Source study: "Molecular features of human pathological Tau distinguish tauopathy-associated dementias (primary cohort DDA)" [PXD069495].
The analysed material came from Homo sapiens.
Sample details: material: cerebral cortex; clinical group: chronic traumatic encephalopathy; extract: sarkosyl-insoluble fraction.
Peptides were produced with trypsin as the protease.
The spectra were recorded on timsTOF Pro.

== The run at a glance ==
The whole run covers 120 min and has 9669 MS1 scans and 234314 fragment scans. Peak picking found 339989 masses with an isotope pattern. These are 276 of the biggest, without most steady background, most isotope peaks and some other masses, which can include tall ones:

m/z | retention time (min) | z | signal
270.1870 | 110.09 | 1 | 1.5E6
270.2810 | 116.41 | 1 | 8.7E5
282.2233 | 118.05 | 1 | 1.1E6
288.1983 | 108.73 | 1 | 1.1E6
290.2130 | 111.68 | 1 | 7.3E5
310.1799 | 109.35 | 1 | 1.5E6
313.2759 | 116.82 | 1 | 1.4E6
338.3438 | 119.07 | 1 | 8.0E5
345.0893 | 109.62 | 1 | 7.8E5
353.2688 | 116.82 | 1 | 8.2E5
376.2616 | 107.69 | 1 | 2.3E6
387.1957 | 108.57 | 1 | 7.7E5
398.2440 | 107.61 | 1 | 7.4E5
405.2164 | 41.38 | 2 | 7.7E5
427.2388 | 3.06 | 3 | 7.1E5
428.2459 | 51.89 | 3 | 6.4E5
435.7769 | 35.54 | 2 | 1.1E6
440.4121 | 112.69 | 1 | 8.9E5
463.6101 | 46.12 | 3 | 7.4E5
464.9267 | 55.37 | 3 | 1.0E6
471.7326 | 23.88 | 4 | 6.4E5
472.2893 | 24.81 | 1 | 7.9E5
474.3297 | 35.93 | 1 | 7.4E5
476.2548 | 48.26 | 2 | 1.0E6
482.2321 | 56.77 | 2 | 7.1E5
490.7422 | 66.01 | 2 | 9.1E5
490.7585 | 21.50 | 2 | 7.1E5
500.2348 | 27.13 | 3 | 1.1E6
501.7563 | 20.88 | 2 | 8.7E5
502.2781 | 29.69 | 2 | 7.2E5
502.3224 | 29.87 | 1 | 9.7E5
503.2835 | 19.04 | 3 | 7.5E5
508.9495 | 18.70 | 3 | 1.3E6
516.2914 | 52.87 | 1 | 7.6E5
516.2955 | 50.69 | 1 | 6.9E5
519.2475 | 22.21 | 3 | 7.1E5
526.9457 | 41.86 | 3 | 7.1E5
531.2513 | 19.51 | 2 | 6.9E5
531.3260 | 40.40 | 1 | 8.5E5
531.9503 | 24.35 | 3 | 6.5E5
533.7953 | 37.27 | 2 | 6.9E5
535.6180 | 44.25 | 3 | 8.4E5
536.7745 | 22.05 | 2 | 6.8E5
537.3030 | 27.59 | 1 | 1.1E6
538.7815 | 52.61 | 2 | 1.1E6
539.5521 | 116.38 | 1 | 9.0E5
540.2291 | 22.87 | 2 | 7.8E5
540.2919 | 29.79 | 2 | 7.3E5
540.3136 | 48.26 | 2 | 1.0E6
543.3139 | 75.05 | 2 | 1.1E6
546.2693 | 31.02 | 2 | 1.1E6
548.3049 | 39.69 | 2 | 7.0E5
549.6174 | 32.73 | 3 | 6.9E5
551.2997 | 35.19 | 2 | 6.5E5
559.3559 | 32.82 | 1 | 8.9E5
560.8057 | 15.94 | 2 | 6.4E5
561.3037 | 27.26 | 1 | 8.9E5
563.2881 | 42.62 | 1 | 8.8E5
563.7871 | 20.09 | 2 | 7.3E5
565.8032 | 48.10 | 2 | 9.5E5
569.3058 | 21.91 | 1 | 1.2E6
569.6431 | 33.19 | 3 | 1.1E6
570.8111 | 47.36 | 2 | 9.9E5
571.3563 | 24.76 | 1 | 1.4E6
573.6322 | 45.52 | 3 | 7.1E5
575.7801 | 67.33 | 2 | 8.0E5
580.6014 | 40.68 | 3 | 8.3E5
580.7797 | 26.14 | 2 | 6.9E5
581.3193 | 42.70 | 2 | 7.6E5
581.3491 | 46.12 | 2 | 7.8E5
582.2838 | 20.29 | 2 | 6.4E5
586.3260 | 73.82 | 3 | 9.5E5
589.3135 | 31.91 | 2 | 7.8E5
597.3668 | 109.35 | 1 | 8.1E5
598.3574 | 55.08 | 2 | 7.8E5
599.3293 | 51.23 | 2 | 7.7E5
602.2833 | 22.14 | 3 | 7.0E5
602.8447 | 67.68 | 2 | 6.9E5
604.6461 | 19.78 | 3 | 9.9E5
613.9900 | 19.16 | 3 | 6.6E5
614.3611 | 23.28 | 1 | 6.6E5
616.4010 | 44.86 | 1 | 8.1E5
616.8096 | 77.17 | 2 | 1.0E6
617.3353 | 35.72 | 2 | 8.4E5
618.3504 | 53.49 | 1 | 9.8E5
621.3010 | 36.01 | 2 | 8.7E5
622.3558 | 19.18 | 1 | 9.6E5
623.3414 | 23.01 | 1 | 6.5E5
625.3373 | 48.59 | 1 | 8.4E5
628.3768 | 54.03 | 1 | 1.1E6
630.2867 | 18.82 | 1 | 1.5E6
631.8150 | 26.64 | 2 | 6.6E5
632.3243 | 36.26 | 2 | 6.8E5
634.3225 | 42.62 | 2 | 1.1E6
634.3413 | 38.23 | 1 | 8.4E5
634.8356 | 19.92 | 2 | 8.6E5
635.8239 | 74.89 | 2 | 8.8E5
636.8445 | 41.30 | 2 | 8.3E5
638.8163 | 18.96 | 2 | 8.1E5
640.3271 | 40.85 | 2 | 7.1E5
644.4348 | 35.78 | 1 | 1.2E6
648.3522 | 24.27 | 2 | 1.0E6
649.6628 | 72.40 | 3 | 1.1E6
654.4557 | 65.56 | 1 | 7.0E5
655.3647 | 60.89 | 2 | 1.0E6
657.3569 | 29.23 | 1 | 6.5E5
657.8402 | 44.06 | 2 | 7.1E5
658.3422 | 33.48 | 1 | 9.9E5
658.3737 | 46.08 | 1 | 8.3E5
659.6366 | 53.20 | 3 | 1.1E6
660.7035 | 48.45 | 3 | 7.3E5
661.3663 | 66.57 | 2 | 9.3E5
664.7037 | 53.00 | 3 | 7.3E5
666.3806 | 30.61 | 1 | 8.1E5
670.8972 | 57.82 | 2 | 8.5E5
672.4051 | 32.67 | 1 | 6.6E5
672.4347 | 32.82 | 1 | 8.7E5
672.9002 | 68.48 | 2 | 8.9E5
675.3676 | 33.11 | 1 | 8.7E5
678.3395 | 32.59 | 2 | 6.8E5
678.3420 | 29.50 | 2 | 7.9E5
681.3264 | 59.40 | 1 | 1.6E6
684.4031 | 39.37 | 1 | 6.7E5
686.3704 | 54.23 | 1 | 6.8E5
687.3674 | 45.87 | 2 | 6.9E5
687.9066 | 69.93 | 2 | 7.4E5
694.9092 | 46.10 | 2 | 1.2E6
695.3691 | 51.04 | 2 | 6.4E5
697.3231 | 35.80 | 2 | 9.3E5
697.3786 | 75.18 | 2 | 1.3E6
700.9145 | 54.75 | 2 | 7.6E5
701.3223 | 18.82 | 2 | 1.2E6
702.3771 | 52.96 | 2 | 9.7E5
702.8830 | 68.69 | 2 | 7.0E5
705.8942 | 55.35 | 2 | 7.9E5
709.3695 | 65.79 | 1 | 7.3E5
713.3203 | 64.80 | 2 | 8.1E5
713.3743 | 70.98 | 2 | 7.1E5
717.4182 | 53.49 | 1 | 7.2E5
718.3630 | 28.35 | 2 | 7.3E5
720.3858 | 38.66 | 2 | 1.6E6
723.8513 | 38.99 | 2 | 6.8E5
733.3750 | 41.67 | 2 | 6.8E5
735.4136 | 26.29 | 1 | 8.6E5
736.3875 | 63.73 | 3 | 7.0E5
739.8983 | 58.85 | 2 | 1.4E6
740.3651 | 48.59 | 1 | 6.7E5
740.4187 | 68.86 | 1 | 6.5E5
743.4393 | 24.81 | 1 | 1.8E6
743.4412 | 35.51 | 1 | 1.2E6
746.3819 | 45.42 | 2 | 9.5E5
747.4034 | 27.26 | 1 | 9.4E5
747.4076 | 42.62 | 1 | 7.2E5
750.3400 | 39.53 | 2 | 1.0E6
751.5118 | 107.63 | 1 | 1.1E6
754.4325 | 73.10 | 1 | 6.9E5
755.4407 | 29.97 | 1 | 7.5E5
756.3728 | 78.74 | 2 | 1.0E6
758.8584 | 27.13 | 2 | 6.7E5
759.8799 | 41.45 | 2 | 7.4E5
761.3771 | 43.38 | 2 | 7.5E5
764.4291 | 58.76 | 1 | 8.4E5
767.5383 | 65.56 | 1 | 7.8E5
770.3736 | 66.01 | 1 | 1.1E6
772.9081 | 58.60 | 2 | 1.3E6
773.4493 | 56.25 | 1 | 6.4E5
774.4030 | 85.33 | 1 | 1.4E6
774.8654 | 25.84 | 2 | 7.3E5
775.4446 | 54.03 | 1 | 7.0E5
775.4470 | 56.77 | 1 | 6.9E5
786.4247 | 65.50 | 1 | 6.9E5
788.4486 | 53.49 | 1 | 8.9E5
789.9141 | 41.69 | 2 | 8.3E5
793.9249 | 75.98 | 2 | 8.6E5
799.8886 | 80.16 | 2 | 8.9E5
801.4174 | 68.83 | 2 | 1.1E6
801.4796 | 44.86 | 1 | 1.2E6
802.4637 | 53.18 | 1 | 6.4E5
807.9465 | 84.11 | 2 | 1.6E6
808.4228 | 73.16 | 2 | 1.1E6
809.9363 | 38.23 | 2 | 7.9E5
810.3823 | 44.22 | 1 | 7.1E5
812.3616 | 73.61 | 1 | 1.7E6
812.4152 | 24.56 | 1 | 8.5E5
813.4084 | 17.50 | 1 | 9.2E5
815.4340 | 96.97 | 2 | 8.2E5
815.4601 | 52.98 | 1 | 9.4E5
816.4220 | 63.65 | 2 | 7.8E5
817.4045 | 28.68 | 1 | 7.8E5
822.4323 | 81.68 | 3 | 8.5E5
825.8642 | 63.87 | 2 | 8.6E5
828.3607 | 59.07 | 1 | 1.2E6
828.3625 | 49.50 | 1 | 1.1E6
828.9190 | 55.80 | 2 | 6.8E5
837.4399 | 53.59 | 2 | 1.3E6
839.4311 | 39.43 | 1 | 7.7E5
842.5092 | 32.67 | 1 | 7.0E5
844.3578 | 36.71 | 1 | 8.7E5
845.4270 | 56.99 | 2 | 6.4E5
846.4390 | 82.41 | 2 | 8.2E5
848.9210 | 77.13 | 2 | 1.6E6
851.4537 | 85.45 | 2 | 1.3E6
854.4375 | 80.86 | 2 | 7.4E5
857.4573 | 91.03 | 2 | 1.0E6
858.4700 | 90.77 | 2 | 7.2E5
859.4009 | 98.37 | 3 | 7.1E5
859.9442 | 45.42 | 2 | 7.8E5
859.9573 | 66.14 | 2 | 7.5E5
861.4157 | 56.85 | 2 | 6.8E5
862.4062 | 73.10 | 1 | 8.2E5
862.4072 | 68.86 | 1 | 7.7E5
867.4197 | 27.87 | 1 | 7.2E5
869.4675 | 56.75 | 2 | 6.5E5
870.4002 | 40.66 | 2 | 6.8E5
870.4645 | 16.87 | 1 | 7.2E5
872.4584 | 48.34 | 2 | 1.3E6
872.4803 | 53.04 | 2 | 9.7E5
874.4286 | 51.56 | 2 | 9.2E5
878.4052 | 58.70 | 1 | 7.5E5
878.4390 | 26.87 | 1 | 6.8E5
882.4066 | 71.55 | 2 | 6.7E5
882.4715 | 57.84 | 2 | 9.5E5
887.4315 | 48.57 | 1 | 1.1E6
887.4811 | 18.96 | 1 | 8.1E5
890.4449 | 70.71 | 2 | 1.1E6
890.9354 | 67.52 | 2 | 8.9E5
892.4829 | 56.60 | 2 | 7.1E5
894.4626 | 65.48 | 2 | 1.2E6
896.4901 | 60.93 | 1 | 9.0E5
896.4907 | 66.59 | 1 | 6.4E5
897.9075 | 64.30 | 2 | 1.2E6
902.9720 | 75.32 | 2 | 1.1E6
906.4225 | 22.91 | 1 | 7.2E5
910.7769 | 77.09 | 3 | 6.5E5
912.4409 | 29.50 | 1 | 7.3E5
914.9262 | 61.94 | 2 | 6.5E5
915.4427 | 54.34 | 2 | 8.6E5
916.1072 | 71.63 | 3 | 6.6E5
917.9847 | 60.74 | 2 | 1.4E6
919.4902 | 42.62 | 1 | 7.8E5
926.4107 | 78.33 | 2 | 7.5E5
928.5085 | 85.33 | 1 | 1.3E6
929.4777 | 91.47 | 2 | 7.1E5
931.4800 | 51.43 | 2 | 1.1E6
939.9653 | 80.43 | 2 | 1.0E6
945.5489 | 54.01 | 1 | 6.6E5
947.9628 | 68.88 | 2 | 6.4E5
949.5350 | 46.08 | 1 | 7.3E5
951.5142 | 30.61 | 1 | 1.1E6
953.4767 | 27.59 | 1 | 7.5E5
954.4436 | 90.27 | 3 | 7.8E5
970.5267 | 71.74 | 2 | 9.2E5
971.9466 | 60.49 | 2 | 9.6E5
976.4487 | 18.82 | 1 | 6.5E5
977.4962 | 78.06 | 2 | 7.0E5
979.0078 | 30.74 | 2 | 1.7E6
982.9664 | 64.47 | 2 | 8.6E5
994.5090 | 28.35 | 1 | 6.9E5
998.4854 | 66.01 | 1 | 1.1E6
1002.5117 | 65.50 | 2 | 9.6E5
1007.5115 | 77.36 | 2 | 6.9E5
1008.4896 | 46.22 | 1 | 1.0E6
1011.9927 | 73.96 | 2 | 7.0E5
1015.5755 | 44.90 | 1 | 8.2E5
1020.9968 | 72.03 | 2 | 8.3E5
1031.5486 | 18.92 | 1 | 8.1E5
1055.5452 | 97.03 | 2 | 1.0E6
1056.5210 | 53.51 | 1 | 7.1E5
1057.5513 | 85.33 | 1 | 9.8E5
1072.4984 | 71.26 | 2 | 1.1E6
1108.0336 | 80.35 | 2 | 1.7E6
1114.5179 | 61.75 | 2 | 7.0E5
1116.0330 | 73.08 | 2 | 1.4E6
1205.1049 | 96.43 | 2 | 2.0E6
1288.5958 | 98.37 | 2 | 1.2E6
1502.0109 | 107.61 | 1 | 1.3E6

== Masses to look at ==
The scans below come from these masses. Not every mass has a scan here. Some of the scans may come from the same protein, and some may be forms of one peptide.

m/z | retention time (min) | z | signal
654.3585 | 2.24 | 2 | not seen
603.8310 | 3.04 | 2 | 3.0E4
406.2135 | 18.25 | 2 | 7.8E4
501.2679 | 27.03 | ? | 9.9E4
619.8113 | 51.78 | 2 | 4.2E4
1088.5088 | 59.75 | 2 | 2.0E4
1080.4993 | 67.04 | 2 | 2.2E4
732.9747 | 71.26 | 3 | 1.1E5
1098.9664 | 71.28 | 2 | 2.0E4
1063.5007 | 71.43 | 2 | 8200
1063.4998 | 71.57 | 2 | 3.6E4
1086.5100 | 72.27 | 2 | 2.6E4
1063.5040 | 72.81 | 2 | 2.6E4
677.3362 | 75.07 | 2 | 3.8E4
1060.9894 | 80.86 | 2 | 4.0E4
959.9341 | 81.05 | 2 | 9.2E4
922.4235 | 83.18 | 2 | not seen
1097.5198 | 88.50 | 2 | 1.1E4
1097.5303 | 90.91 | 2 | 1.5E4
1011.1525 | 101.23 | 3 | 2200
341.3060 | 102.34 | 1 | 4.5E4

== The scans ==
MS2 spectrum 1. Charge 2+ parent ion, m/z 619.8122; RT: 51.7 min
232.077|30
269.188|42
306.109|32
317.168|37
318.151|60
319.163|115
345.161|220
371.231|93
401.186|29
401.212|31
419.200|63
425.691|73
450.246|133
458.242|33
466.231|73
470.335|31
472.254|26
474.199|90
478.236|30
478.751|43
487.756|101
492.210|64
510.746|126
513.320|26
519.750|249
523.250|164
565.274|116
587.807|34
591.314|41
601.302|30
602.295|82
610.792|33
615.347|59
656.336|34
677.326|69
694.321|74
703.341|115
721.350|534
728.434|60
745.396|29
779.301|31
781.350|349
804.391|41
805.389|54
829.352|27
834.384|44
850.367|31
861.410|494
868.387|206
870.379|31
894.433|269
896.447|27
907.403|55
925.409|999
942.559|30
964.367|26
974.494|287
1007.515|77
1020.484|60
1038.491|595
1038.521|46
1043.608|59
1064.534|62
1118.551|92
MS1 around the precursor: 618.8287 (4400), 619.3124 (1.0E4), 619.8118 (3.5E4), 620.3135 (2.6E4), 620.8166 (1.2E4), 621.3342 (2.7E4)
Candidate peptides:
1. SILGM(ox)TPGFGDK - 0.99
Protein: Glutamate dehydrogenase 1, mitochondrial (GLUD1, P00367)
Peak identities: 925.409 (y9), 1038.491 (y10), 721.350 (y7), 861.410 (y9-CH4SO), 974.494 (y10-CH4SO), 519.750 (y10 2+), 868.387 (y8), 523.250 (y5), 510.746 (y10-H2O 2+), 319.163 (y3), 703.341 (y7-H2O), 371.231 (b4), 474.199 (PGFGD internal), 602.295 (y6-H2O), 425.691 (y8-H2O 2+), 466.231 (y4), 1020.484 (y10-H2O), 318.151 (LGM(ox) internal), 907.403 (y9-H2O), 804.391 (y8-CH4SO), 587.807 (prec-CH4SO 2+), 306.109 (GM(ox)T internal), 601.302 (b6-H2O)

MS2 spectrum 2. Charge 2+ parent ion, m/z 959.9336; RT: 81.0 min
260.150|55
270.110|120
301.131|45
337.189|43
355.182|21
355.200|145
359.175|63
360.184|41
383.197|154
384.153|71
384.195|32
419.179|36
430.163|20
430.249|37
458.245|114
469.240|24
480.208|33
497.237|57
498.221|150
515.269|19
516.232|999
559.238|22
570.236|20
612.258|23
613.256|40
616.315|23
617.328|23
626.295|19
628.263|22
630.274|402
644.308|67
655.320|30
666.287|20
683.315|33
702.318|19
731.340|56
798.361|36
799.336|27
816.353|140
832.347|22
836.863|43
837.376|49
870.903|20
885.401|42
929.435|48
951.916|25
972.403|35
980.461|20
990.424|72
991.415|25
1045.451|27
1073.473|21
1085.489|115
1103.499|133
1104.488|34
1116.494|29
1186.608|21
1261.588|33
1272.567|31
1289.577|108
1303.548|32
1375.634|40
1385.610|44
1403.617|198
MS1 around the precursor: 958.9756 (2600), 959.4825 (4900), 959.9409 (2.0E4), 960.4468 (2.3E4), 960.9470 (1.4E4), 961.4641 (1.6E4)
Candidate peptides:
1. C(pam)IAVGESDGSIWNPDGID - 0.99
Protein: Glutamate dehydrogenase 1, mitochondrial (GLUD1, P00367) (or a close relative)
Peak identities: 516.232 (y5), 630.274 (y6), 1403.617 (b13), 498.221 (y5-H2O), 816.353 (y7), 1103.499 (b11), 270.110 (PDG internal), 1085.489 (b11-H2O), 458.245 (b4), 1289.577 (b12), 990.424 (b10), 384.153 (NPDG internal), 644.308 (b6), 359.175 (b3), 731.340 (b7), 929.435 (y8), 301.131 (WN internal), 1385.610 (b13-H2O), 613.256 (y6-NH3), 1375.634 (a13), 430.249 (a4), 419.179 (y4), 972.403 (b10-H2O), 1261.588 (a12), 799.336 (y7-NH3), 612.258 (y6-H2O), 616.315 (a6), 626.295 (b6-H2O), 515.269 (b5)

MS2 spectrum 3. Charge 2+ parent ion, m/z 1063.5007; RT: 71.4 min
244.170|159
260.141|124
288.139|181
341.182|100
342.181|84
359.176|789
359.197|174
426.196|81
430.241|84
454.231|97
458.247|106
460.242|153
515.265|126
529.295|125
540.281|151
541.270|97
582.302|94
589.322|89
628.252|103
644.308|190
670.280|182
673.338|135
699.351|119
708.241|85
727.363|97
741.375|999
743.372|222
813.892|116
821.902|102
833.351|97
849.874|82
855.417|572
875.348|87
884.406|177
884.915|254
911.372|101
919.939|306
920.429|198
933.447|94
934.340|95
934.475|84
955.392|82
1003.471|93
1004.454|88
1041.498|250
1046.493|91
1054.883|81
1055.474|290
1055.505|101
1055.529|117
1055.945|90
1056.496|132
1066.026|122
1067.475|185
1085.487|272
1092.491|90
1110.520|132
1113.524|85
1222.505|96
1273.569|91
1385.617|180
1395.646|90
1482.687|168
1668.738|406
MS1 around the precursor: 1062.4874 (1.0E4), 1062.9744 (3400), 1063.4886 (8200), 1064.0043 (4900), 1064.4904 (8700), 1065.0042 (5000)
Candidate peptides:
1. C(pam)IAVGESDGS(-h2o)IWNPDGIDPK - 0.45
2. C(pam)IAVGESD(-h2o)GSIWNPDGIDPK - 0.35
3. C(pam)IAVGES(-h2o)DGSIWNPDGIDPK - 0.05
The doubt is over which residue is modified.
Protein: Glutamate dehydrogenase 1, mitochondrial (GLUD1, P00367) (or a close relative)
Peak identities for the leading candidate: 741.375 (y7), 359.176 (b3), 855.417 (y8), 1668.738 (y16), 919.939 (y18 2+), 1085.487 (b11), 884.915 (y17 2+ 13C), 1041.498 (y9), 644.308 (b6), 1067.475 (b11-H2O), 288.139 (b2), 1385.617 (b13), 884.406 (y17 2+), 359.197 (y3), 1482.687 (b14), 244.170 (y2), 515.265 (b5), 529.295 (y5), 260.141 (a2), 458.247 (b4), 341.182 (y3-H2O), 1395.646 (y13)

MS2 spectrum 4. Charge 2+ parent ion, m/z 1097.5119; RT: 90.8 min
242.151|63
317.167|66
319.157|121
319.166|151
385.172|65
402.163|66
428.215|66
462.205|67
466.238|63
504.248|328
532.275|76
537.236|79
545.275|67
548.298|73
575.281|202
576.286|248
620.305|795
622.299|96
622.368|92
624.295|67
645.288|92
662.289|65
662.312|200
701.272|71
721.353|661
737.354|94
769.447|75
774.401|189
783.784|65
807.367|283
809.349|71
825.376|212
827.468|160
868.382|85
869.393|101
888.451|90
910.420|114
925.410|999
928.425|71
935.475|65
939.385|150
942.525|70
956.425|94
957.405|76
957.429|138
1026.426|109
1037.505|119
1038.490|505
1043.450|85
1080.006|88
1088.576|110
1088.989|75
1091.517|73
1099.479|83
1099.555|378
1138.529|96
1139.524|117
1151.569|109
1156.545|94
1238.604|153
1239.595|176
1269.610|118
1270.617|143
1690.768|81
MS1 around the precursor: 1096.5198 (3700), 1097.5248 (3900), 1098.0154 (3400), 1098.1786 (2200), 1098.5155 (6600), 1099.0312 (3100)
Relative to scan 1, this peptide measures about 955.40 Da heavier. Shared peaks include that scan's y3, y4, y7, y8, y9 and y10.
Candidate peptides:
1. FINEASYMSILGM(ox)TPGFGDK - 0.99
Protein: Glutamate dehydrogenase 1, mitochondrial (GLUD1, P00367)
Peak identities: 925.410 (y9), 620.305 (y6), 721.353 (y7), 1038.490 (y10), 504.248 (b4), 807.367 (b7-H2O), 576.286 (y11 2+), 825.376 (b7), 575.281 (b5), 662.312 (b6), 1238.604 (y12), 939.385 (b8-NH3), 1270.617 (b11 13C), 319.157 (y3), 1269.610 (b11), 1139.524 (b10-NH3), 910.420 (y17 2+), 1026.426 (b9-NH3), 1151.569 (y11), 1138.529 (b10-H2O), 956.425 (b8), 1156.545 (b10), 645.288 (b6-NH3), 868.382 (y8), 1043.450 (b9), 1690.768 (y16), 1088.989 (prec-NH3 2+), 928.425 (a8), 428.215 (INEA internal), 402.163 (NEAS internal), 466.238 (y4)

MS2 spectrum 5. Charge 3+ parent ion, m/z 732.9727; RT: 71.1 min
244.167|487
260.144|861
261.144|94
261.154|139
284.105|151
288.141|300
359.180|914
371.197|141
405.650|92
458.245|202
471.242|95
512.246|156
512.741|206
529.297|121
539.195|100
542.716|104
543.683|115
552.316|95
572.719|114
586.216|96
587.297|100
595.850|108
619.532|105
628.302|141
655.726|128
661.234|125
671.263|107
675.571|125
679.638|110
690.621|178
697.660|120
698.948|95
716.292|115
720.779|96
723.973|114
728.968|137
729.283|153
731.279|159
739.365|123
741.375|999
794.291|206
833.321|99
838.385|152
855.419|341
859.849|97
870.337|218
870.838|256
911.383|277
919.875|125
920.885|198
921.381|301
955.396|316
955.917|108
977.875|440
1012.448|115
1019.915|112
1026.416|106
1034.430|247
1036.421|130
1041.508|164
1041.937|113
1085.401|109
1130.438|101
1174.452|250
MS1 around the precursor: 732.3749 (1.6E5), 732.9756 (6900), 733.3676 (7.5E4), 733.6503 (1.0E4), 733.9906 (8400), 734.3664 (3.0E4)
Candidate peptides:
1. C(pam)IAVGESDGSIWNPDGIDPK with an iron(III) ion in place of three protons (+52.911 Da); the site is not settled - 0.40
Protein: Glutamate dehydrogenase 1, mitochondrial (GLUD1, P00367) (or a close relative), if the peptide is right
Peak identities: 741.375 (y7), 359.180 (b3), 260.144 (a2), 244.167 (y2), 855.419 (y8), 955.396 (y18 2+), 288.141 (b2), 870.838 (y16 2+ 13C), 870.337 (y16 2+), 512.741 (y9-NH3 2+), 458.245 (b4), 1041.508 (y9), 512.246 (y9-H2O 2+), 838.385 (y8-NH3), 371.197 (y7 2+), 919.875 (y17 2+), 529.297 (y5), 833.321 (y15-NH3 2+)

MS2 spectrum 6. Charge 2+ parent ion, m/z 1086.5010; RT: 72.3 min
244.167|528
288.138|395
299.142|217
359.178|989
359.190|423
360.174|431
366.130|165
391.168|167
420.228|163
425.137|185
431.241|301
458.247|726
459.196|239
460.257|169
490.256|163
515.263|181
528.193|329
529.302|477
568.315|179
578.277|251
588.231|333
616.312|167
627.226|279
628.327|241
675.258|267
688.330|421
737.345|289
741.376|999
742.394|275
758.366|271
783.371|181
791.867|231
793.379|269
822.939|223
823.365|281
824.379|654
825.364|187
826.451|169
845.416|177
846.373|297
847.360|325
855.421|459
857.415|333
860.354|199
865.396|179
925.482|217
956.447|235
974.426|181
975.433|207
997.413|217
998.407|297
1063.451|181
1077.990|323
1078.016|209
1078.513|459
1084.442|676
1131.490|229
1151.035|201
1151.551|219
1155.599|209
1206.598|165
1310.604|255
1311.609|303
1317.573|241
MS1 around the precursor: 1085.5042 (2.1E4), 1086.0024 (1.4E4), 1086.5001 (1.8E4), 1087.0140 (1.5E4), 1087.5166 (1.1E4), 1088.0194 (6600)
Against scan 2, this peptide measures about 253.13 Da heavier. Recurring here: that scan's b3, b4 and b5.
Candidate peptides:
1. C(pam)IAVGESDGS(fo)IWNPDGIDPK - 0.60
2. C(pam)IAVGES(fo)DGSIWNPDGIDPK - 0.25
The doubt is over which residue is modified.
Protein: Glutamate dehydrogenase 1, mitochondrial (GLUD1, P00367) (or a close relative)
Peak identities for the leading candidate: 741.376 (y7), 359.178 (b3), 458.247 (b4), 244.167 (y2), 529.302 (y5), 855.421 (y8), 359.190 (y3), 288.138 (b2), 1077.990 (prec-NH3 2+), 846.373 (b8), 1317.573 (b12), 1131.490 (b11), 515.263 (b5)

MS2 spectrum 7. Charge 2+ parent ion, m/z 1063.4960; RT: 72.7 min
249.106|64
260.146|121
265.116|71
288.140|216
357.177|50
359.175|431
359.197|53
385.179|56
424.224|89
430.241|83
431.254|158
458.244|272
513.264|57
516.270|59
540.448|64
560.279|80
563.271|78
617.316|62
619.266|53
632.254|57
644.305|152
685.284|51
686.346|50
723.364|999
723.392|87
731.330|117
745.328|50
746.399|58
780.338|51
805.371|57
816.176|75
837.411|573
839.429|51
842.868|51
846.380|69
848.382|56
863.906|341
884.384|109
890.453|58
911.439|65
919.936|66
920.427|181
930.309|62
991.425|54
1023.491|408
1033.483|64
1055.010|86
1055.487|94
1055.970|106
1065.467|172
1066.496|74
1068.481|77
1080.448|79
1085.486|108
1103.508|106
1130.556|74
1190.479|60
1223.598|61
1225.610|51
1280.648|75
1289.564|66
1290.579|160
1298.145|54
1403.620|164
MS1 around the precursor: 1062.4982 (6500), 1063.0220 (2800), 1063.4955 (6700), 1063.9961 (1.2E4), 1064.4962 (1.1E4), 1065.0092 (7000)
Against scan 2, this peptide measures about 207.12 Da heavier. Shared peaks include that scan's b3, b4, b6, b7, b11, b12 and b13. Moved by the same mass: scan 2's y5 to 723.364 (y7 here), y6 to 837.411 (y8 here), y7 to 1023.491 (y9 here).
Candidate peptides:
1. C(pam)IAVGESDGSIWNPD(-h2o)GIDPK - 0.70
2. C(pam)IAVGESDGSIWNPDGID(-h2o)PK - 0.10
The doubt is over which residue is modified.
Protein: Glutamate dehydrogenase 1, mitochondrial (GLUD1, P00367) (or a close relative), if the peptide is right
Peak identities for the leading candidate: 723.364 (y7), 837.411 (y8), 359.175 (b3), 1023.491 (y9), 458.244 (b4), 288.140 (b2), 1403.620 (b13), 644.305 (b6), 260.146 (a2), 731.330 (b7), 1085.486 (b11-H2O), 1103.508 (b11), 560.279 (y10-NH3 2+), 1280.648 (y12), 846.380 (b8), 919.936 (y18 2+), 1289.564 (b12), 1223.598 (y11), 359.197 (y3), 357.177 (AVGE internal)

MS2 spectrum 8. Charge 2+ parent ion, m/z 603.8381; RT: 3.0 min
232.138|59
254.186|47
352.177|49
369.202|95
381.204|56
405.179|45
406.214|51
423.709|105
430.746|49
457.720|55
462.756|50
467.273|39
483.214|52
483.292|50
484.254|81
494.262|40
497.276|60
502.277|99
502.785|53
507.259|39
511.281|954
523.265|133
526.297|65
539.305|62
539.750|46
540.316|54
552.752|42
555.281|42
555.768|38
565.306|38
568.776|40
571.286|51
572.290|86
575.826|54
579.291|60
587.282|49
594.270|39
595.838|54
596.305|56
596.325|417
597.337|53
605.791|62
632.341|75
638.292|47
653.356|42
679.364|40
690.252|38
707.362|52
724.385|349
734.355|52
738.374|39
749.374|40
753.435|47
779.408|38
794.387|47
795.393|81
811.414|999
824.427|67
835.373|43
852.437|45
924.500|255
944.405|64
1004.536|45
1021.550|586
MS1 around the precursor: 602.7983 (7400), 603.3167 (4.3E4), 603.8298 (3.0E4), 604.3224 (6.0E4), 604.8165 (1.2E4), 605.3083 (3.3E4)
Candidate peptides:
1. GKPISQGGIHGR - 0.99
Protein: Glutamate dehydrogenase 1, mitochondrial (GLUD1, P00367) (or a close relative)
Peak identities: 811.414 (y8), 511.281 (y10 2+), 1021.550 (y10), 596.325 (y6), 724.385 (y7), 924.500 (y9), 502.277 (y10-H2O 2+), 369.202 (y3), 539.305 (y5), 579.291 (y6-NH3), 232.138 (y2), 707.362 (y7-NH3), 406.214 (y8 2+), 462.756 (y9 2+), 483.292 (b5), 352.177 (y3-NH3), 794.387 (y8-NH3), 1004.536 (y10-NH3)

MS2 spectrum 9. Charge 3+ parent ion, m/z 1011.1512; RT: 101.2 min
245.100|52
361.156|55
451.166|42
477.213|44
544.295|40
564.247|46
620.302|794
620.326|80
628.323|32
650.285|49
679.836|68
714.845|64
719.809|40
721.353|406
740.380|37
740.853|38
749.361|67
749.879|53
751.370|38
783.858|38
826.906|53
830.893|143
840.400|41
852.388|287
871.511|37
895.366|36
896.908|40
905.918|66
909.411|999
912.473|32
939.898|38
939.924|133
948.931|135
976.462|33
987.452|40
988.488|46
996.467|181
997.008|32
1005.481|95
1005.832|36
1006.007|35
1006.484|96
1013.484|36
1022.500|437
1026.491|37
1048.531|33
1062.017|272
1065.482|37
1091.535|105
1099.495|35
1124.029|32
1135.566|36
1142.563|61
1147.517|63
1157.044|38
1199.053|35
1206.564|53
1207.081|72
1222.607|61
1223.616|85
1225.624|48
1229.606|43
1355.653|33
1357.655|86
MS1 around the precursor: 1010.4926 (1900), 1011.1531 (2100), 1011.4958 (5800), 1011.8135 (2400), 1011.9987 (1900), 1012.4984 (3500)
Candidate peptides:
1. GVFHGIENFINEASYMSILGMTPGFGDK - 0.90
Protein: Glutamate dehydrogenase 1, mitochondrial (GLUD1, P00367)
Peak identities: 909.411 (y9), 620.302 (y6), 1022.500 (y10), 721.353 (y7), 852.388 (y8), 1062.017 (b19 2+), 996.467 (b18-H2O 2+), 830.893 (b15-H2O 2+), 948.931 (b17 2+), 939.924 (b17-H2O 2+), 1005.481 (b18 2+), 1357.655 (b12), 1223.616 (y12 13C), 749.361 (b14-H2O 2+), 714.845 (b13 2+), 1147.517 (b21-NH3 2+), 1222.607 (y12), 1206.564 (b22 2+), 896.908 (b16-NH3 2+), 740.380 (b7), 1135.566 (y11), 1355.653 (y25-H2O 2+)

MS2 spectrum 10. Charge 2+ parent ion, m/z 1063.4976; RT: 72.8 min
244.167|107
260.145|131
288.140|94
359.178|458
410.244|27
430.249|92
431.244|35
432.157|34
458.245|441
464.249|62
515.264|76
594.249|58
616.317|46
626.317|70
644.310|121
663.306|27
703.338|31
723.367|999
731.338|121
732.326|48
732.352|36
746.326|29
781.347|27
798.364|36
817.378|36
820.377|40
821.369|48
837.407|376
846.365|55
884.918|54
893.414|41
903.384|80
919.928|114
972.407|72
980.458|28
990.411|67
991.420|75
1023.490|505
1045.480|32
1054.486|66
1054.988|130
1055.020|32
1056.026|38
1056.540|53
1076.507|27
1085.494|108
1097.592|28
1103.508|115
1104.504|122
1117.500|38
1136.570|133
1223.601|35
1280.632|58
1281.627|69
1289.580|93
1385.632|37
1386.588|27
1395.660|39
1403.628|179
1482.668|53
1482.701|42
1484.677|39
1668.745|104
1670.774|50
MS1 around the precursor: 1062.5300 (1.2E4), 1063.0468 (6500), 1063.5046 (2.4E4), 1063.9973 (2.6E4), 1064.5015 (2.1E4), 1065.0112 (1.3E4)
Against scan 2, this peptide measures about 207.13 Da heavier. The peaks in common include scan 2's b4, b5, b6, b7, b10, b11, b12 and b13. Moved by the same mass: that scan's y4 to 626.317 (y6 here), y5 to 723.367 (y7 here), y6 to 837.407 (y8 here), y7 to 1023.490 (y9 here), y8 to 1136.570 (y10 here).
Candidate peptides:
1. C(pam)IAVGESDGSIWNPDGID(-h2o)PK - 0.50
2. C(pam)IAVGESDGSIWNPD(-h2o)GIDPK - 0.35
The doubt is over which residue is modified.
Protein: Glutamate dehydrogenase 1, mitochondrial (GLUD1, P00367) (or a close relative)
Peak identities for the leading candidate: 723.367 (y7), 1023.490 (y9), 359.178 (b3), 458.245 (b4), 837.407 (y8), 1403.628 (b13), 1136.570 (y10), 260.145 (a2), 1054.988 (prec-NH3 2+), 1104.504 (b11 13C), 644.310 (b6), 731.338 (b7), 1103.508 (b11), 919.928 (y18 2+), 1085.494 (b11-H2O), 244.167 (y2), 1668.745 (y16), 288.140 (b2), 1289.580 (b12), 430.249 (a4), 903.384 (b9), 515.264 (b5), 991.420 (b10 13C), 972.407 (b10-H2O), 626.317 (y6), 1281.627 (y12 13C), 990.411 (b10), 1054.486 (prec-H2O 2+), 1280.632 (y12), 846.365 (b8), 1482.668 (b14-H2O), 616.317 (a6), 1482.701 (y14), 820.377 (y8-NH3), 1395.660 (y13), 1385.632 (b13-H2O), 1223.601 (y11), 1386.588 (b13-NH3)

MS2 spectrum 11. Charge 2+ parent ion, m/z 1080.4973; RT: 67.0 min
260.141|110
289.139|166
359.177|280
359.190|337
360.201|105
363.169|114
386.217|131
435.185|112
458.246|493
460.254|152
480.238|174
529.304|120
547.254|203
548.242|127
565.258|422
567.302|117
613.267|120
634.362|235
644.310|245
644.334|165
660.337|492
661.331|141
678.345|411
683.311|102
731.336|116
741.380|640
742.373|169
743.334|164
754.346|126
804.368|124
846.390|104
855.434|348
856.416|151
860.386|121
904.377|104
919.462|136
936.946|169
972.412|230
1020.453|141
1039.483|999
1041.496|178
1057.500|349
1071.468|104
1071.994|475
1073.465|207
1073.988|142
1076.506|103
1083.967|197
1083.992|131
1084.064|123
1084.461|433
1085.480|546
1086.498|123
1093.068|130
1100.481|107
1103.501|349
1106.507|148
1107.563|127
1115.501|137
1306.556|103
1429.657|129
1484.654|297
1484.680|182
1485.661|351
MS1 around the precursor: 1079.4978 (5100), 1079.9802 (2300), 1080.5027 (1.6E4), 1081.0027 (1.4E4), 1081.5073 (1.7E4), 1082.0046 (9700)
Compared with scan 2, this peptide measures about 241.13 Da heavier. The peaks in common include scan 2's b3, b4, b6, b7 and b11. Moved by the same mass: scan 2's y7 to 1057.500 (y9 here).
Candidate peptides:
1. C(pam)IAVGESDGSIW(ox)NPDGIDPK - 0.90
Protein: Glutamate dehydrogenase 1, mitochondrial (GLUD1, P00367) (or a close relative)
Peak identities: 1039.483 (y9-H2O), 741.380 (y7), 1085.480 (b11-H2O), 458.246 (b4), 1071.994 (prec-NH3 2+), 1057.500 (y9), 1103.501 (b11), 855.434 (y8), 359.190 (y3), 359.177 (b3), 644.310 (b6), 972.412 (b10-H2O), 936.946 (y18 2+), 644.334 (y6), 1429.657 (y13), 529.304 (y5), 731.336 (b7), 260.141 (a2)

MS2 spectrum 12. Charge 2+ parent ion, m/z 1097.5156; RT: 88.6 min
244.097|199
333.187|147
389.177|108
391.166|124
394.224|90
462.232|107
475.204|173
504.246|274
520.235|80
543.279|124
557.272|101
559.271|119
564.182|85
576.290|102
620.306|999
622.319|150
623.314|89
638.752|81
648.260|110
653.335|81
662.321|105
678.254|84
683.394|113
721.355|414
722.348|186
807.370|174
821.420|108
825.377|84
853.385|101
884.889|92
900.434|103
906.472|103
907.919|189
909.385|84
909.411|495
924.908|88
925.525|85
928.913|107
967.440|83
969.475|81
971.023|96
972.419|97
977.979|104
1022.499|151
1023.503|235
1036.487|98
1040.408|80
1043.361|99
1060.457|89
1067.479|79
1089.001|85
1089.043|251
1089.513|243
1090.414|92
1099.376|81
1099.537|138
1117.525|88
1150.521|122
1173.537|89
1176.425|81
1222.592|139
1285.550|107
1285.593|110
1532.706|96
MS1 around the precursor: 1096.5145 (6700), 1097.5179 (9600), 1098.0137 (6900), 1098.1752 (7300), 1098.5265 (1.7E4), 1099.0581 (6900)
The same precursor as scan 4, but 2 min earlier. A modification may sit on another residue here, which would move the fragments between the two sites. Shared peaks include that scan's b4, b6, b7, y6 and y7.
Candidate peptides:
1. FINEASYM(ox)SILGMTPGFGDK - 0.90
Protein: Glutamate dehydrogenase 1, mitochondrial (GLUD1, P00367)
Peak identities: 620.306 (y6), 909.411 (y9), 721.355 (y7), 504.246 (b4), 807.370 (b7-H2O), 1022.499 (y10), 1222.592 (y12), 1285.593 (b11), 662.321 (b6), 557.272 (b5-H2O), 972.419 (b8), 1532.706 (y14), 1089.001 (prec-NH3 2+), 825.377 (b7), 967.440 (y18 2+)

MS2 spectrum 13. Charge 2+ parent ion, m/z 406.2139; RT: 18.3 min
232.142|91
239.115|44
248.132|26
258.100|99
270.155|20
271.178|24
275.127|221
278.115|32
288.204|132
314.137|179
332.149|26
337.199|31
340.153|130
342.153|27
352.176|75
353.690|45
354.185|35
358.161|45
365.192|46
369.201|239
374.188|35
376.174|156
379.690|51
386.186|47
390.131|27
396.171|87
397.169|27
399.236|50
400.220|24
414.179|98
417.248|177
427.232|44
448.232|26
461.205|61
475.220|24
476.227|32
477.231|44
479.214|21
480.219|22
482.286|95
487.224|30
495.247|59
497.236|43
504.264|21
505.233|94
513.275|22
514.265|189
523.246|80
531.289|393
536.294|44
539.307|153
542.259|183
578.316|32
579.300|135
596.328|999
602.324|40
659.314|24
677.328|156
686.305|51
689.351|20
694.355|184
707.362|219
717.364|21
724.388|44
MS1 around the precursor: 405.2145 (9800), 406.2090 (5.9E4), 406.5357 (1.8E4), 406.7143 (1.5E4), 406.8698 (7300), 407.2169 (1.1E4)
Against scan 8, the neutral mass is about 395.25 Da lighter. Shared peaks include scan 8's y2, y3, y5, y6 and y7.
Candidate peptides:
1. SQGGIHGR - 0.99
Protein: Glutamate dehydrogenase 1, mitochondrial (GLUD1, P00367) (or a close relative)
Peak identities: 596.328 (y6), 369.201 (y3), 707.362 (y7-NH3), 539.307 (y5), 579.300 (y6-NH3), 482.286 (y4), 232.142 (y2), 352.176 (y3-NH3), 365.192 (GGIH internal), 724.388 (y7), 354.185 (y7-NH3 2+), 270.155 (y5 2+)

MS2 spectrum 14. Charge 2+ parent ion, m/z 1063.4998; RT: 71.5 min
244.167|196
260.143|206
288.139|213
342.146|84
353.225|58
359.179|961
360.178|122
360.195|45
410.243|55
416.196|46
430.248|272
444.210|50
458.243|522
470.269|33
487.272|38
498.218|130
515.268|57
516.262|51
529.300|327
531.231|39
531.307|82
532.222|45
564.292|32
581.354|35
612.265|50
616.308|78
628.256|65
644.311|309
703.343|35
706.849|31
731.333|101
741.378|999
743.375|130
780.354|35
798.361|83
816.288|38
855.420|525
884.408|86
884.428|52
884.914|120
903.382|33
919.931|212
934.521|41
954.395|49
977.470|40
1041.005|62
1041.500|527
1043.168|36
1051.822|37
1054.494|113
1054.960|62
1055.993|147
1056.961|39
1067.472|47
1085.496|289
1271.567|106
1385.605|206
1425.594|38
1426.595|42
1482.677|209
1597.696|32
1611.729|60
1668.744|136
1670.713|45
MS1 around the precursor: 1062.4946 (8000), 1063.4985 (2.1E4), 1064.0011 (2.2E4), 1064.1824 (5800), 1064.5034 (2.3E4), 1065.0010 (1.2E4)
Relative to scan 11, this peptide measures about 33.99 Da lighter. Shared peaks include that scan's b3, b4, b6, b7, y5, y7 and y8. Moved by the same mass, divided by the ion's charge: scan 11's y18 2+ to 919.931.
Candidate peptides:
1. C(pam)IAVGESDGS(-h2o)IWNPDGIDPK - 0.70
2. C(pam)IAVGESD(-h2o)GSIWNPDGIDPK - 0.15
The doubt is over which residue is modified.
Protein: Glutamate dehydrogenase 1, mitochondrial (GLUD1, P00367) (or a close relative)
Peak identities for the leading candidate: 741.378 (y7), 359.179 (b3), 1041.500 (y9), 855.420 (y8), 458.243 (b4), 529.300 (y5), 644.311 (b6), 1085.496 (b11), 430.248 (a4), 288.139 (b2), 919.931 (y18 2+), 1482.677 (b14), 260.143 (a2), 1385.605 (b13), 244.167 (y2), 1668.744 (y16), 498.218 (PDGID internal), 884.914 (y17 2+ 13C), 1054.494 (prec-H2O 2+), 1271.567 (b12), 731.333 (b7), 884.408 (y17 2+), 1611.729 (y15), 515.268 (b5), 954.395 (b10-H2O), 1067.472 (b11-H2O), 487.272 (a5), 703.343 (a7), 903.382 (b9), 1597.696 (b15)

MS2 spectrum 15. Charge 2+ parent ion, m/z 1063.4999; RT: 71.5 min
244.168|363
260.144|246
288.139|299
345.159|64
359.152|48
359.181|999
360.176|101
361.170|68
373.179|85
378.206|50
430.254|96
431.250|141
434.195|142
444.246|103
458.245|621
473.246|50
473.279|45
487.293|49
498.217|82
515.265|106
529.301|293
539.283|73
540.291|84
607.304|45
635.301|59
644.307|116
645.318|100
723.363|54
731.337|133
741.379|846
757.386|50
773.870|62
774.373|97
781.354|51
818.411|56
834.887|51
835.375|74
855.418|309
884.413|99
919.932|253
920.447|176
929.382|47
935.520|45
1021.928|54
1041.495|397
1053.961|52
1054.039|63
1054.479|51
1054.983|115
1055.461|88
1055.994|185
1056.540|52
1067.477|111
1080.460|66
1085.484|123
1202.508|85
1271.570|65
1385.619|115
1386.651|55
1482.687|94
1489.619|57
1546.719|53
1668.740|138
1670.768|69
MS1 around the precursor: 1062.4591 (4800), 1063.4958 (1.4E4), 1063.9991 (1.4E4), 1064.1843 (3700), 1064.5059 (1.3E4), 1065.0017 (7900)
Candidate peptides:
1. C(pam)IAVGESDGS(-h2o)IWNPDGIDPK - 0.40
2. C(pam)IAVGESD(-h2o)GSIWNPDGIDPK - 0.35
3. C(pam)IAVGES(-h2o)DGSIWNPDGIDPK - 0.10
The doubt is over which residue is modified.
Protein: Glutamate dehydrogenase 1, mitochondrial (GLUD1, P00367) (or a close relative)
Peak identities for the leading candidate: 359.181 (b3), 741.379 (y7), 458.245 (b4), 1041.495 (y9), 244.168 (y2), 855.418 (y8), 288.139 (b2), 529.301 (y5), 919.932 (y18 2+), 260.144 (a2), 1668.740 (y16), 731.337 (b7), 1085.484 (b11), 644.307 (b6), 1054.983 (prec-NH3 2+), 1385.619 (b13), 1067.477 (b11-H2O), 515.265 (b5), 884.413 (y17 2+), 1482.687 (b14), 498.217 (PDGID internal), 1271.570 (b12), 723.363 (y7-H2O), 834.887 (y16 2+), 1054.479 (prec-H2O 2+)

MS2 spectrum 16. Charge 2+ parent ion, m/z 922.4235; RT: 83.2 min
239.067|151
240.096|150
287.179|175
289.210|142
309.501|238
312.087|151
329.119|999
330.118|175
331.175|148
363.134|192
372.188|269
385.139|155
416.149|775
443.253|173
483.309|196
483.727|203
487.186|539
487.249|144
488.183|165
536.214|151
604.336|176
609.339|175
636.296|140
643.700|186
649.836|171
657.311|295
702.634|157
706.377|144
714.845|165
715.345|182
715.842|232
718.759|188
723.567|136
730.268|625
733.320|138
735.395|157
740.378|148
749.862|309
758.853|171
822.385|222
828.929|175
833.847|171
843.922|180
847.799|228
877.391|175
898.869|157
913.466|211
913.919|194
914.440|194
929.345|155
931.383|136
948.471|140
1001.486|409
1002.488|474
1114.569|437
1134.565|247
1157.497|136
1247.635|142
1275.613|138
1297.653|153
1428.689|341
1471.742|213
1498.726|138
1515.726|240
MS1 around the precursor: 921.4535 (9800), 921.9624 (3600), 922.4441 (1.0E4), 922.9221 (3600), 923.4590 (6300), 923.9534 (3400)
Candidate peptides:
1. GVFHGIENFINEASYM(ox) - 0.75
Protein: Glutamate dehydrogenase 1, mitochondrial (GLUD1, P00367) (or a close relative), if the peptide is right
Peak identities: 329.119 (y2), 416.149 (y3), 730.268 (y6), 487.186 (y4), 1002.488 (b9 13C), 1114.569 (b10), 1001.486 (b9), 1428.689 (b13), 1515.726 (b14), 715.842 (b13 2+ 13C2), 715.345 (b13 2+ 13C), 714.845 (b13 2+), 740.378 (b7)

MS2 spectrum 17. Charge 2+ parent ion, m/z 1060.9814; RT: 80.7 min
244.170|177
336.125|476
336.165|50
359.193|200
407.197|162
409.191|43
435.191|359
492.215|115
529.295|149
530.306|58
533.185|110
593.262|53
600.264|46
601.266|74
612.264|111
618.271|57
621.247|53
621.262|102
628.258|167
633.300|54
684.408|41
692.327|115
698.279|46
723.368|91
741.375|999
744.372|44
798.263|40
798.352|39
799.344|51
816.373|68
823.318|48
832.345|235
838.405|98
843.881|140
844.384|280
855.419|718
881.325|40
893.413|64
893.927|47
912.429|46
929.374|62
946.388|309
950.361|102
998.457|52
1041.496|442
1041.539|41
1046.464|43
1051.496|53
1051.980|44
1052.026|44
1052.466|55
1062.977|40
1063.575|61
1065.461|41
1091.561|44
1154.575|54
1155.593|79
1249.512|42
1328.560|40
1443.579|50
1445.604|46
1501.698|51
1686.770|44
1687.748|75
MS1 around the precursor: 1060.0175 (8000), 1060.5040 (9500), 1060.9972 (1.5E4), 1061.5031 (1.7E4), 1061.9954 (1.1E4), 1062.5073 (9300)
Against scan 11, this peptide measures about 39.03 Da lighter. The peaks in common include that scan's y3, y5, y7 and y8.
Candidate peptides:
1. C(triox)IAVGESDGSIWNPDGIDPK - 0.85
Protein: Glutamate dehydrogenase 1, mitochondrial (GLUD1, P00367) (or a close relative)
Peak identities: 741.375 (y7), 855.419 (y8), 336.125 (b3), 1041.496 (y9), 435.191 (b4), 844.384 (y16 2+ 13C), 359.193 (y3), 244.170 (y2), 407.197 (a4), 529.295 (y5), 843.881 (y16 2+), 492.215 (b5), 621.262 (b6), 838.405 (y8-NH3), 723.368 (y7-H2O), 893.413 (y17 2+), 1052.466 (prec-NH3 2+), 1154.575 (y10), 593.262 (a6), 823.318 (b8), 1686.770 (y16), 1051.980 (prec-H2O 2+)

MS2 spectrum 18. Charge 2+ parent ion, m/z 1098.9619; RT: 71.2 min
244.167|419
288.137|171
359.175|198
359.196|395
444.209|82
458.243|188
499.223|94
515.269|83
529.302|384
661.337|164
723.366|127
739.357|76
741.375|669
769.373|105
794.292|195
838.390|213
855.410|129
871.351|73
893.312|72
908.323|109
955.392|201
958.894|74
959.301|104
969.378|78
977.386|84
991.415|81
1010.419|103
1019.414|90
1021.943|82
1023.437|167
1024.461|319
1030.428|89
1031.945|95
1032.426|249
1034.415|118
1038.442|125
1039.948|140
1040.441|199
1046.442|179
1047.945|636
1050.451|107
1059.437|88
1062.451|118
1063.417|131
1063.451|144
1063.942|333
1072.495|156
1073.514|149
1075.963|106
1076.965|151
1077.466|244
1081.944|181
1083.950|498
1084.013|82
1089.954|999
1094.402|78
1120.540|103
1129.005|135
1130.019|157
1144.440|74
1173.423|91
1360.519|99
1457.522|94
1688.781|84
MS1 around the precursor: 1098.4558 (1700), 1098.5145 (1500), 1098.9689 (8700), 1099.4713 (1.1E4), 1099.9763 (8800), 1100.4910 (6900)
Candidate peptides:
1. C(pam)IAVGESDGSIWNPDGIDPK with an iron(III) ion in place of three protons (+52.911 Da) (unlocalised) - 0.40
Protein: Glutamate dehydrogenase 1, mitochondrial (GLUD1, P00367) (or a close relative), if the peptide is right
Peak identities: 1089.954 (prec-H2O 2+), 741.375 (y7), 244.167 (y2), 359.196 (y3), 529.302 (y5), 1024.461 (y9-NH3), 838.390 (y8-NH3), 955.392 (y18 2+), 359.175 (b3), 458.243 (b4), 288.137 (b2), 855.410 (y8), 723.366 (y7-H2O), 515.269 (b5)

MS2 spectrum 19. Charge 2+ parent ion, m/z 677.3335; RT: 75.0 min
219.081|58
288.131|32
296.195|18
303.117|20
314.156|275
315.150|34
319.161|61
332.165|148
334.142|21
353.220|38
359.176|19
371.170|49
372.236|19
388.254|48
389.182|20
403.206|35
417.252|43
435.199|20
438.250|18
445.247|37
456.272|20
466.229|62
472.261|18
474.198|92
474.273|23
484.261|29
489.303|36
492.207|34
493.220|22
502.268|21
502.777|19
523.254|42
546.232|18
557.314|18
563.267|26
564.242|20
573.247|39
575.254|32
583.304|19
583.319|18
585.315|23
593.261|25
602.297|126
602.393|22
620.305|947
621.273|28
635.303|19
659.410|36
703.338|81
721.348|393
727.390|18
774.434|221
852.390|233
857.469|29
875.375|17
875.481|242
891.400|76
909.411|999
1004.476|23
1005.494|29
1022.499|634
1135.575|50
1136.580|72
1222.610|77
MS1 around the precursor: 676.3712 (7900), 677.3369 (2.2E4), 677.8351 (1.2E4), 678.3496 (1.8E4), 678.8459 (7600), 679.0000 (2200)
Compared with scan 9, the neutral mass is about 1677.78 Da lighter. The peaks in common include scan 9's y6, y7, y8, y9, y10, y11 and y12.
Candidate peptides:
1. MSILGMTPGFGDK - 0.99
Protein: Glutamate dehydrogenase 1, mitochondrial (GLUD1, P00367)
Peak identities: 909.411 (y9), 620.305 (y6), 1022.499 (y10), 721.348 (y7), 314.156 (b3-H2O), 852.390 (y8), 332.165 (b3), 602.297 (y6-H2O), 474.198 (PGFGD internal), 703.338 (y7-H2O), 1222.610 (y12), 891.400 (y9-H2O), 466.229 (y4), 319.161 (y3), 219.081 (b2), 1135.575 (y11), 417.252 (a4), 523.254 (y5), 445.247 (b4), 484.261 (b5-H2O), 474.273 (a5), 1004.476 (y10-H2O), 502.268 (b5)

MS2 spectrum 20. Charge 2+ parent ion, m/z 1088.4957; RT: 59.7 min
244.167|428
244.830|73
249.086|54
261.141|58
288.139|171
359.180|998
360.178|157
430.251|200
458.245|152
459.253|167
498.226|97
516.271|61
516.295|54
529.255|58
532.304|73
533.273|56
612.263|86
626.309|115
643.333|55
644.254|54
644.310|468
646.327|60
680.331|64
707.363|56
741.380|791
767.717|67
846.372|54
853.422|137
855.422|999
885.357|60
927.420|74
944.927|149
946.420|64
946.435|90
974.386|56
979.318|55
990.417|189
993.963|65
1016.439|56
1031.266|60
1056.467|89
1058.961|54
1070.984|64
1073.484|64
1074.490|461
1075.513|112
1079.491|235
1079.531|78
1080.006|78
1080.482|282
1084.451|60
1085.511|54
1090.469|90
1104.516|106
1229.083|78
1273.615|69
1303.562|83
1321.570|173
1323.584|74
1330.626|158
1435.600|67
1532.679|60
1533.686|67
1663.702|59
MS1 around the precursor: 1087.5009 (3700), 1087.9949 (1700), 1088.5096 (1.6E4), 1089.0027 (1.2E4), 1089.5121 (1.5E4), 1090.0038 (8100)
Relative to scan 11, the neutral mass is about 16.00 Da heavier. The peaks in common include scan 11's b3, b4, b6, y7 and y8. Moved by the same mass, divided by the ion's charge: that scan's y9 to 1073.484, y18 2+ to 944.927.
Candidate peptides:
1. C(pam)IAVGESDGSIW(diox)NPDGIDPK - 0.90
Protein: Glutamate dehydrogenase 1, mitochondrial (GLUD1, P00367) (or a close relative)
Peak identities: 855.422 (y8), 359.180 (b3), 741.380 (y7), 644.310 (b6), 244.167 (y2), 1079.491 (prec-H2O 2+), 430.251 (a4), 990.417 (b10), 1321.570 (b12), 288.139 (b2), 1330.626 (y12), 458.245 (b4), 944.927 (y18 2+), 626.309 (y6-H2O), 1056.467 (y9-NH3), 1303.562 (b12-H2O), 1273.615 (y11), 1435.600 (b13), 1533.686 (b14 13C), 1073.484 (y9), 1532.679 (b14), 846.372 (b8), 1085.511 (b11-H2O)

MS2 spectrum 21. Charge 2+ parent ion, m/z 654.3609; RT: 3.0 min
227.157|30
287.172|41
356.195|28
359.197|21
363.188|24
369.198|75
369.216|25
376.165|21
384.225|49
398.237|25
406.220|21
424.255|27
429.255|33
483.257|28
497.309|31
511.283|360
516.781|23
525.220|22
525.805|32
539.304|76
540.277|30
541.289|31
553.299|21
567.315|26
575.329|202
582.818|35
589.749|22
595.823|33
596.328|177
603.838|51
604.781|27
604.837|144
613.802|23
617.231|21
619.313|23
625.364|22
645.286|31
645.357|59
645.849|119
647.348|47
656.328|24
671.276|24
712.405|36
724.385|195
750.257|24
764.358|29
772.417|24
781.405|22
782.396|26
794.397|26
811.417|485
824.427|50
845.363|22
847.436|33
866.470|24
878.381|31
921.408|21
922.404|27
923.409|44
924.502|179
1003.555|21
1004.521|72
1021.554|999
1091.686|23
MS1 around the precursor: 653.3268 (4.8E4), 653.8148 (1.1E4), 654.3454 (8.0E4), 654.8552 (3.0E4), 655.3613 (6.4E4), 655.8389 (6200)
Compared with scan 8, this peptide measures about 101.05 Da heavier. Recurring here: scan 8's y3, y5, y6, y7, y8, y9, y10 and y10 2+.
Candidate peptides:
1. TGKPISQGGIHGR - 0.99
Protein: Glutamate dehydrogenase 1, mitochondrial (GLUD1, P00367) (or a close relative)
Peak identities: 1021.554 (y10), 811.417 (y8), 511.283 (y10 2+), 575.329 (y11 2+), 724.385 (y7), 924.502 (y9), 596.328 (y6), 645.849 (prec-NH3 2+), 539.304 (y5), 369.198 (y3), 1004.521 (y10-NH3), 645.357 (prec-H2O 2+), 603.838 (y12 2+), 384.225 (b4), 287.172 (b3), 712.405 (b7), 497.309 (b5), 540.277 (PISQGG internal), 356.195 (QGGI internal), 483.257 (PISQG internal), 794.397 (y8-NH3)

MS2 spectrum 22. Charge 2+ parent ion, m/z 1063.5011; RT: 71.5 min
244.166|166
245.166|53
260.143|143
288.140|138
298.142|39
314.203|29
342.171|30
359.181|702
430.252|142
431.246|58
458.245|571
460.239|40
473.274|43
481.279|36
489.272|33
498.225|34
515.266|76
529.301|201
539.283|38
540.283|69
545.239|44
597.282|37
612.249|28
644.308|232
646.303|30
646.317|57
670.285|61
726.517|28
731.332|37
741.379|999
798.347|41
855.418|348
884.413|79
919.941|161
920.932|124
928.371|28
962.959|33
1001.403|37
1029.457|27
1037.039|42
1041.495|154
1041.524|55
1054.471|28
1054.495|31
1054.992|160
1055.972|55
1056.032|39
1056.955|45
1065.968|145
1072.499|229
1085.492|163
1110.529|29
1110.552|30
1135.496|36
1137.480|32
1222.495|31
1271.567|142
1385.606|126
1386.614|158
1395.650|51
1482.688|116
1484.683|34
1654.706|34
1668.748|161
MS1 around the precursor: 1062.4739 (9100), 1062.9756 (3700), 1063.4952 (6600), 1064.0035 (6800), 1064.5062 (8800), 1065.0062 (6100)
Candidate peptides:
1. C(pam)IAVGESDGS(-h2o)IWNPDGIDPK - 0.50
2. C(pam)IAVGESD(-h2o)GSIWNPDGIDPK - 0.40
The doubt is over which residue is modified.
Protein: Glutamate dehydrogenase 1, mitochondrial (GLUD1, P00367) (or a close relative)
Peak identities for the leading candidate: 741.379 (y7), 359.181 (b3), 458.245 (b4), 855.418 (y8), 644.308 (b6), 529.301 (y5), 244.166 (y2), 1085.492 (b11), 1668.748 (y16), 919.941 (y18 2+), 1054.992 (prec-NH3 2+), 1386.614 (b13 13C), 1041.495 (y9), 260.143 (a2), 1271.567 (b12), 430.252 (a4), 288.140 (b2), 1385.606 (b13), 1482.688 (b14), 884.413 (y17 2+), 515.266 (b5), 1395.650 (y13), 731.332 (b7), 1654.706 (b16), 1054.495 (prec-H2O 2+), 342.171 (y3-NH3)

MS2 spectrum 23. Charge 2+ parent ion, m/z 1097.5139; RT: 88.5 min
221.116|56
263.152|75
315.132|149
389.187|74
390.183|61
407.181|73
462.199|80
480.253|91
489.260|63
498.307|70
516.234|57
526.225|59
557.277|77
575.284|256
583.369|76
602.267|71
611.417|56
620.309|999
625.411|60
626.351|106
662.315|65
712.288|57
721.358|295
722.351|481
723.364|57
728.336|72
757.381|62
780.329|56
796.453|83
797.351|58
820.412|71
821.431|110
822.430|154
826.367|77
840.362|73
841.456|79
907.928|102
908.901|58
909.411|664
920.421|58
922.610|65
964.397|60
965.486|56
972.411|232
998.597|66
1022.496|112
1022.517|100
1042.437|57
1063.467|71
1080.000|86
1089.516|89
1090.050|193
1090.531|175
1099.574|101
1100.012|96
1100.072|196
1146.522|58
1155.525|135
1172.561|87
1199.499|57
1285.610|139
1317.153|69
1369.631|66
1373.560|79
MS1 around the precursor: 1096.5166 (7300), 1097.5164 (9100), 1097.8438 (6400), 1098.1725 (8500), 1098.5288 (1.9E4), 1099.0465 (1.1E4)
Same precursor as scan 12 and at about the same time. Recurring here: scan 12's b6, b8, b11, y6, y7, y9 and y10.
Candidate peptides:
1. FINEASYM(ox)SILGMTPGFGDK - 0.90
Protein: Glutamate dehydrogenase 1, mitochondrial (GLUD1, P00367)
Peak identities: 620.309 (y6), 909.411 (y9), 721.358 (y7), 575.284 (b5), 972.411 (b8), 315.132 (NEA internal), 1285.610 (b11), 1022.496 (y10), 557.277 (b5-H2O), 1369.631 (y13), 662.315 (b6)

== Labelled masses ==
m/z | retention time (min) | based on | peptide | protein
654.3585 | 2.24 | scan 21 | TGKPISQGGIHGR | GLUD1 (or a close relative)
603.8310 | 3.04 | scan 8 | GKPISQGGIHGR | GLUD1 (or a close relative)
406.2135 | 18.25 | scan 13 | SQGGIHGR | GLUD1 (or a close relative)
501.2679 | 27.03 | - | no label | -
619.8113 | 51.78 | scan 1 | SILGM(ox)TPGFGDK | GLUD1
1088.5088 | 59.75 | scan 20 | C(pam)IAVGESDGSIW(diox)NPDGIDPK | GLUD1 (or a close relative)
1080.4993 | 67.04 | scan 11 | C(pam)IAVGESDGSIW(ox)NPDGIDPK | GLUD1 (or a close relative)
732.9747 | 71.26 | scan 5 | C(pam)IAVGESDGSIWNPDGIDPK plus an iron(III) ion in place of three protons (+52.911 Da), site not determined (only a guess) | GLUD1 (or a close relative), if the peptide is right
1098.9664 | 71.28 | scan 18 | C(pam)IAVGESDGSIWNPDGIDPK, carrying an iron(III) ion in place of three protons (+52.911 Da) at an undetermined site (only a guess) | GLUD1 (or a close relative), if the peptide is right
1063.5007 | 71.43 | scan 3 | C(pam)IAVGESDGS(-h2o)IWNPDGIDPK (site uncertain) | GLUD1 (or a close relative)
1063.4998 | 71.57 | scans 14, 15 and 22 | C(pam)IAVGESDGS(-h2o)IWNPDGIDPK (site uncertain) | GLUD1 (or a close relative)
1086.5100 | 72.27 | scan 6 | C(pam)IAVGESDGS(fo)IWNPDGIDPK (site uncertain) | GLUD1 (or a close relative)
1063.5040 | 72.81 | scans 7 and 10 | C(pam)IAVGESDGSIWNPD(-h2o)GIDPK (uncertain) | GLUD1 (or a close relative), if the peptide is right
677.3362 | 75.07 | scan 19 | MSILGMTPGFGDK | GLUD1
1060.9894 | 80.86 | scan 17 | C(triox)IAVGESDGSIWNPDGIDPK | GLUD1 (or a close relative)
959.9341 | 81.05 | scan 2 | C(pam)IAVGESDGSIWNPDGID | GLUD1 (or a close relative)
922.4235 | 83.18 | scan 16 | GVFHGIENFINEASYM(ox) (uncertain) | GLUD1 (or a close relative), if the peptide is right
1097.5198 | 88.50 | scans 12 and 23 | FINEASYM(ox)SILGMTPGFGDK | GLUD1
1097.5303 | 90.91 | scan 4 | FINEASYMSILGM(ox)TPGFGDK | GLUD1
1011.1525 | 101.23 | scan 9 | GVFHGIENFINEASYMSILGMTPGFGDK | GLUD1
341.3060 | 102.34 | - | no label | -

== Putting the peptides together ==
- Scans 1, 2, 3, 4, 6, 8, 9, 10, 11, 12, 13, 14, 15, 17, 19, 20, 21, 22 and 23: 9 peptides of Glutamate dehydrogenase 1, mitochondrial (GLUD1, P00367). These scans cover residues 256-268, 275-302 and 327-346 of its 558 residues. 5 of the peptides could also come from a close relative. Scans 5, 7, 16 and 18 may belong here too.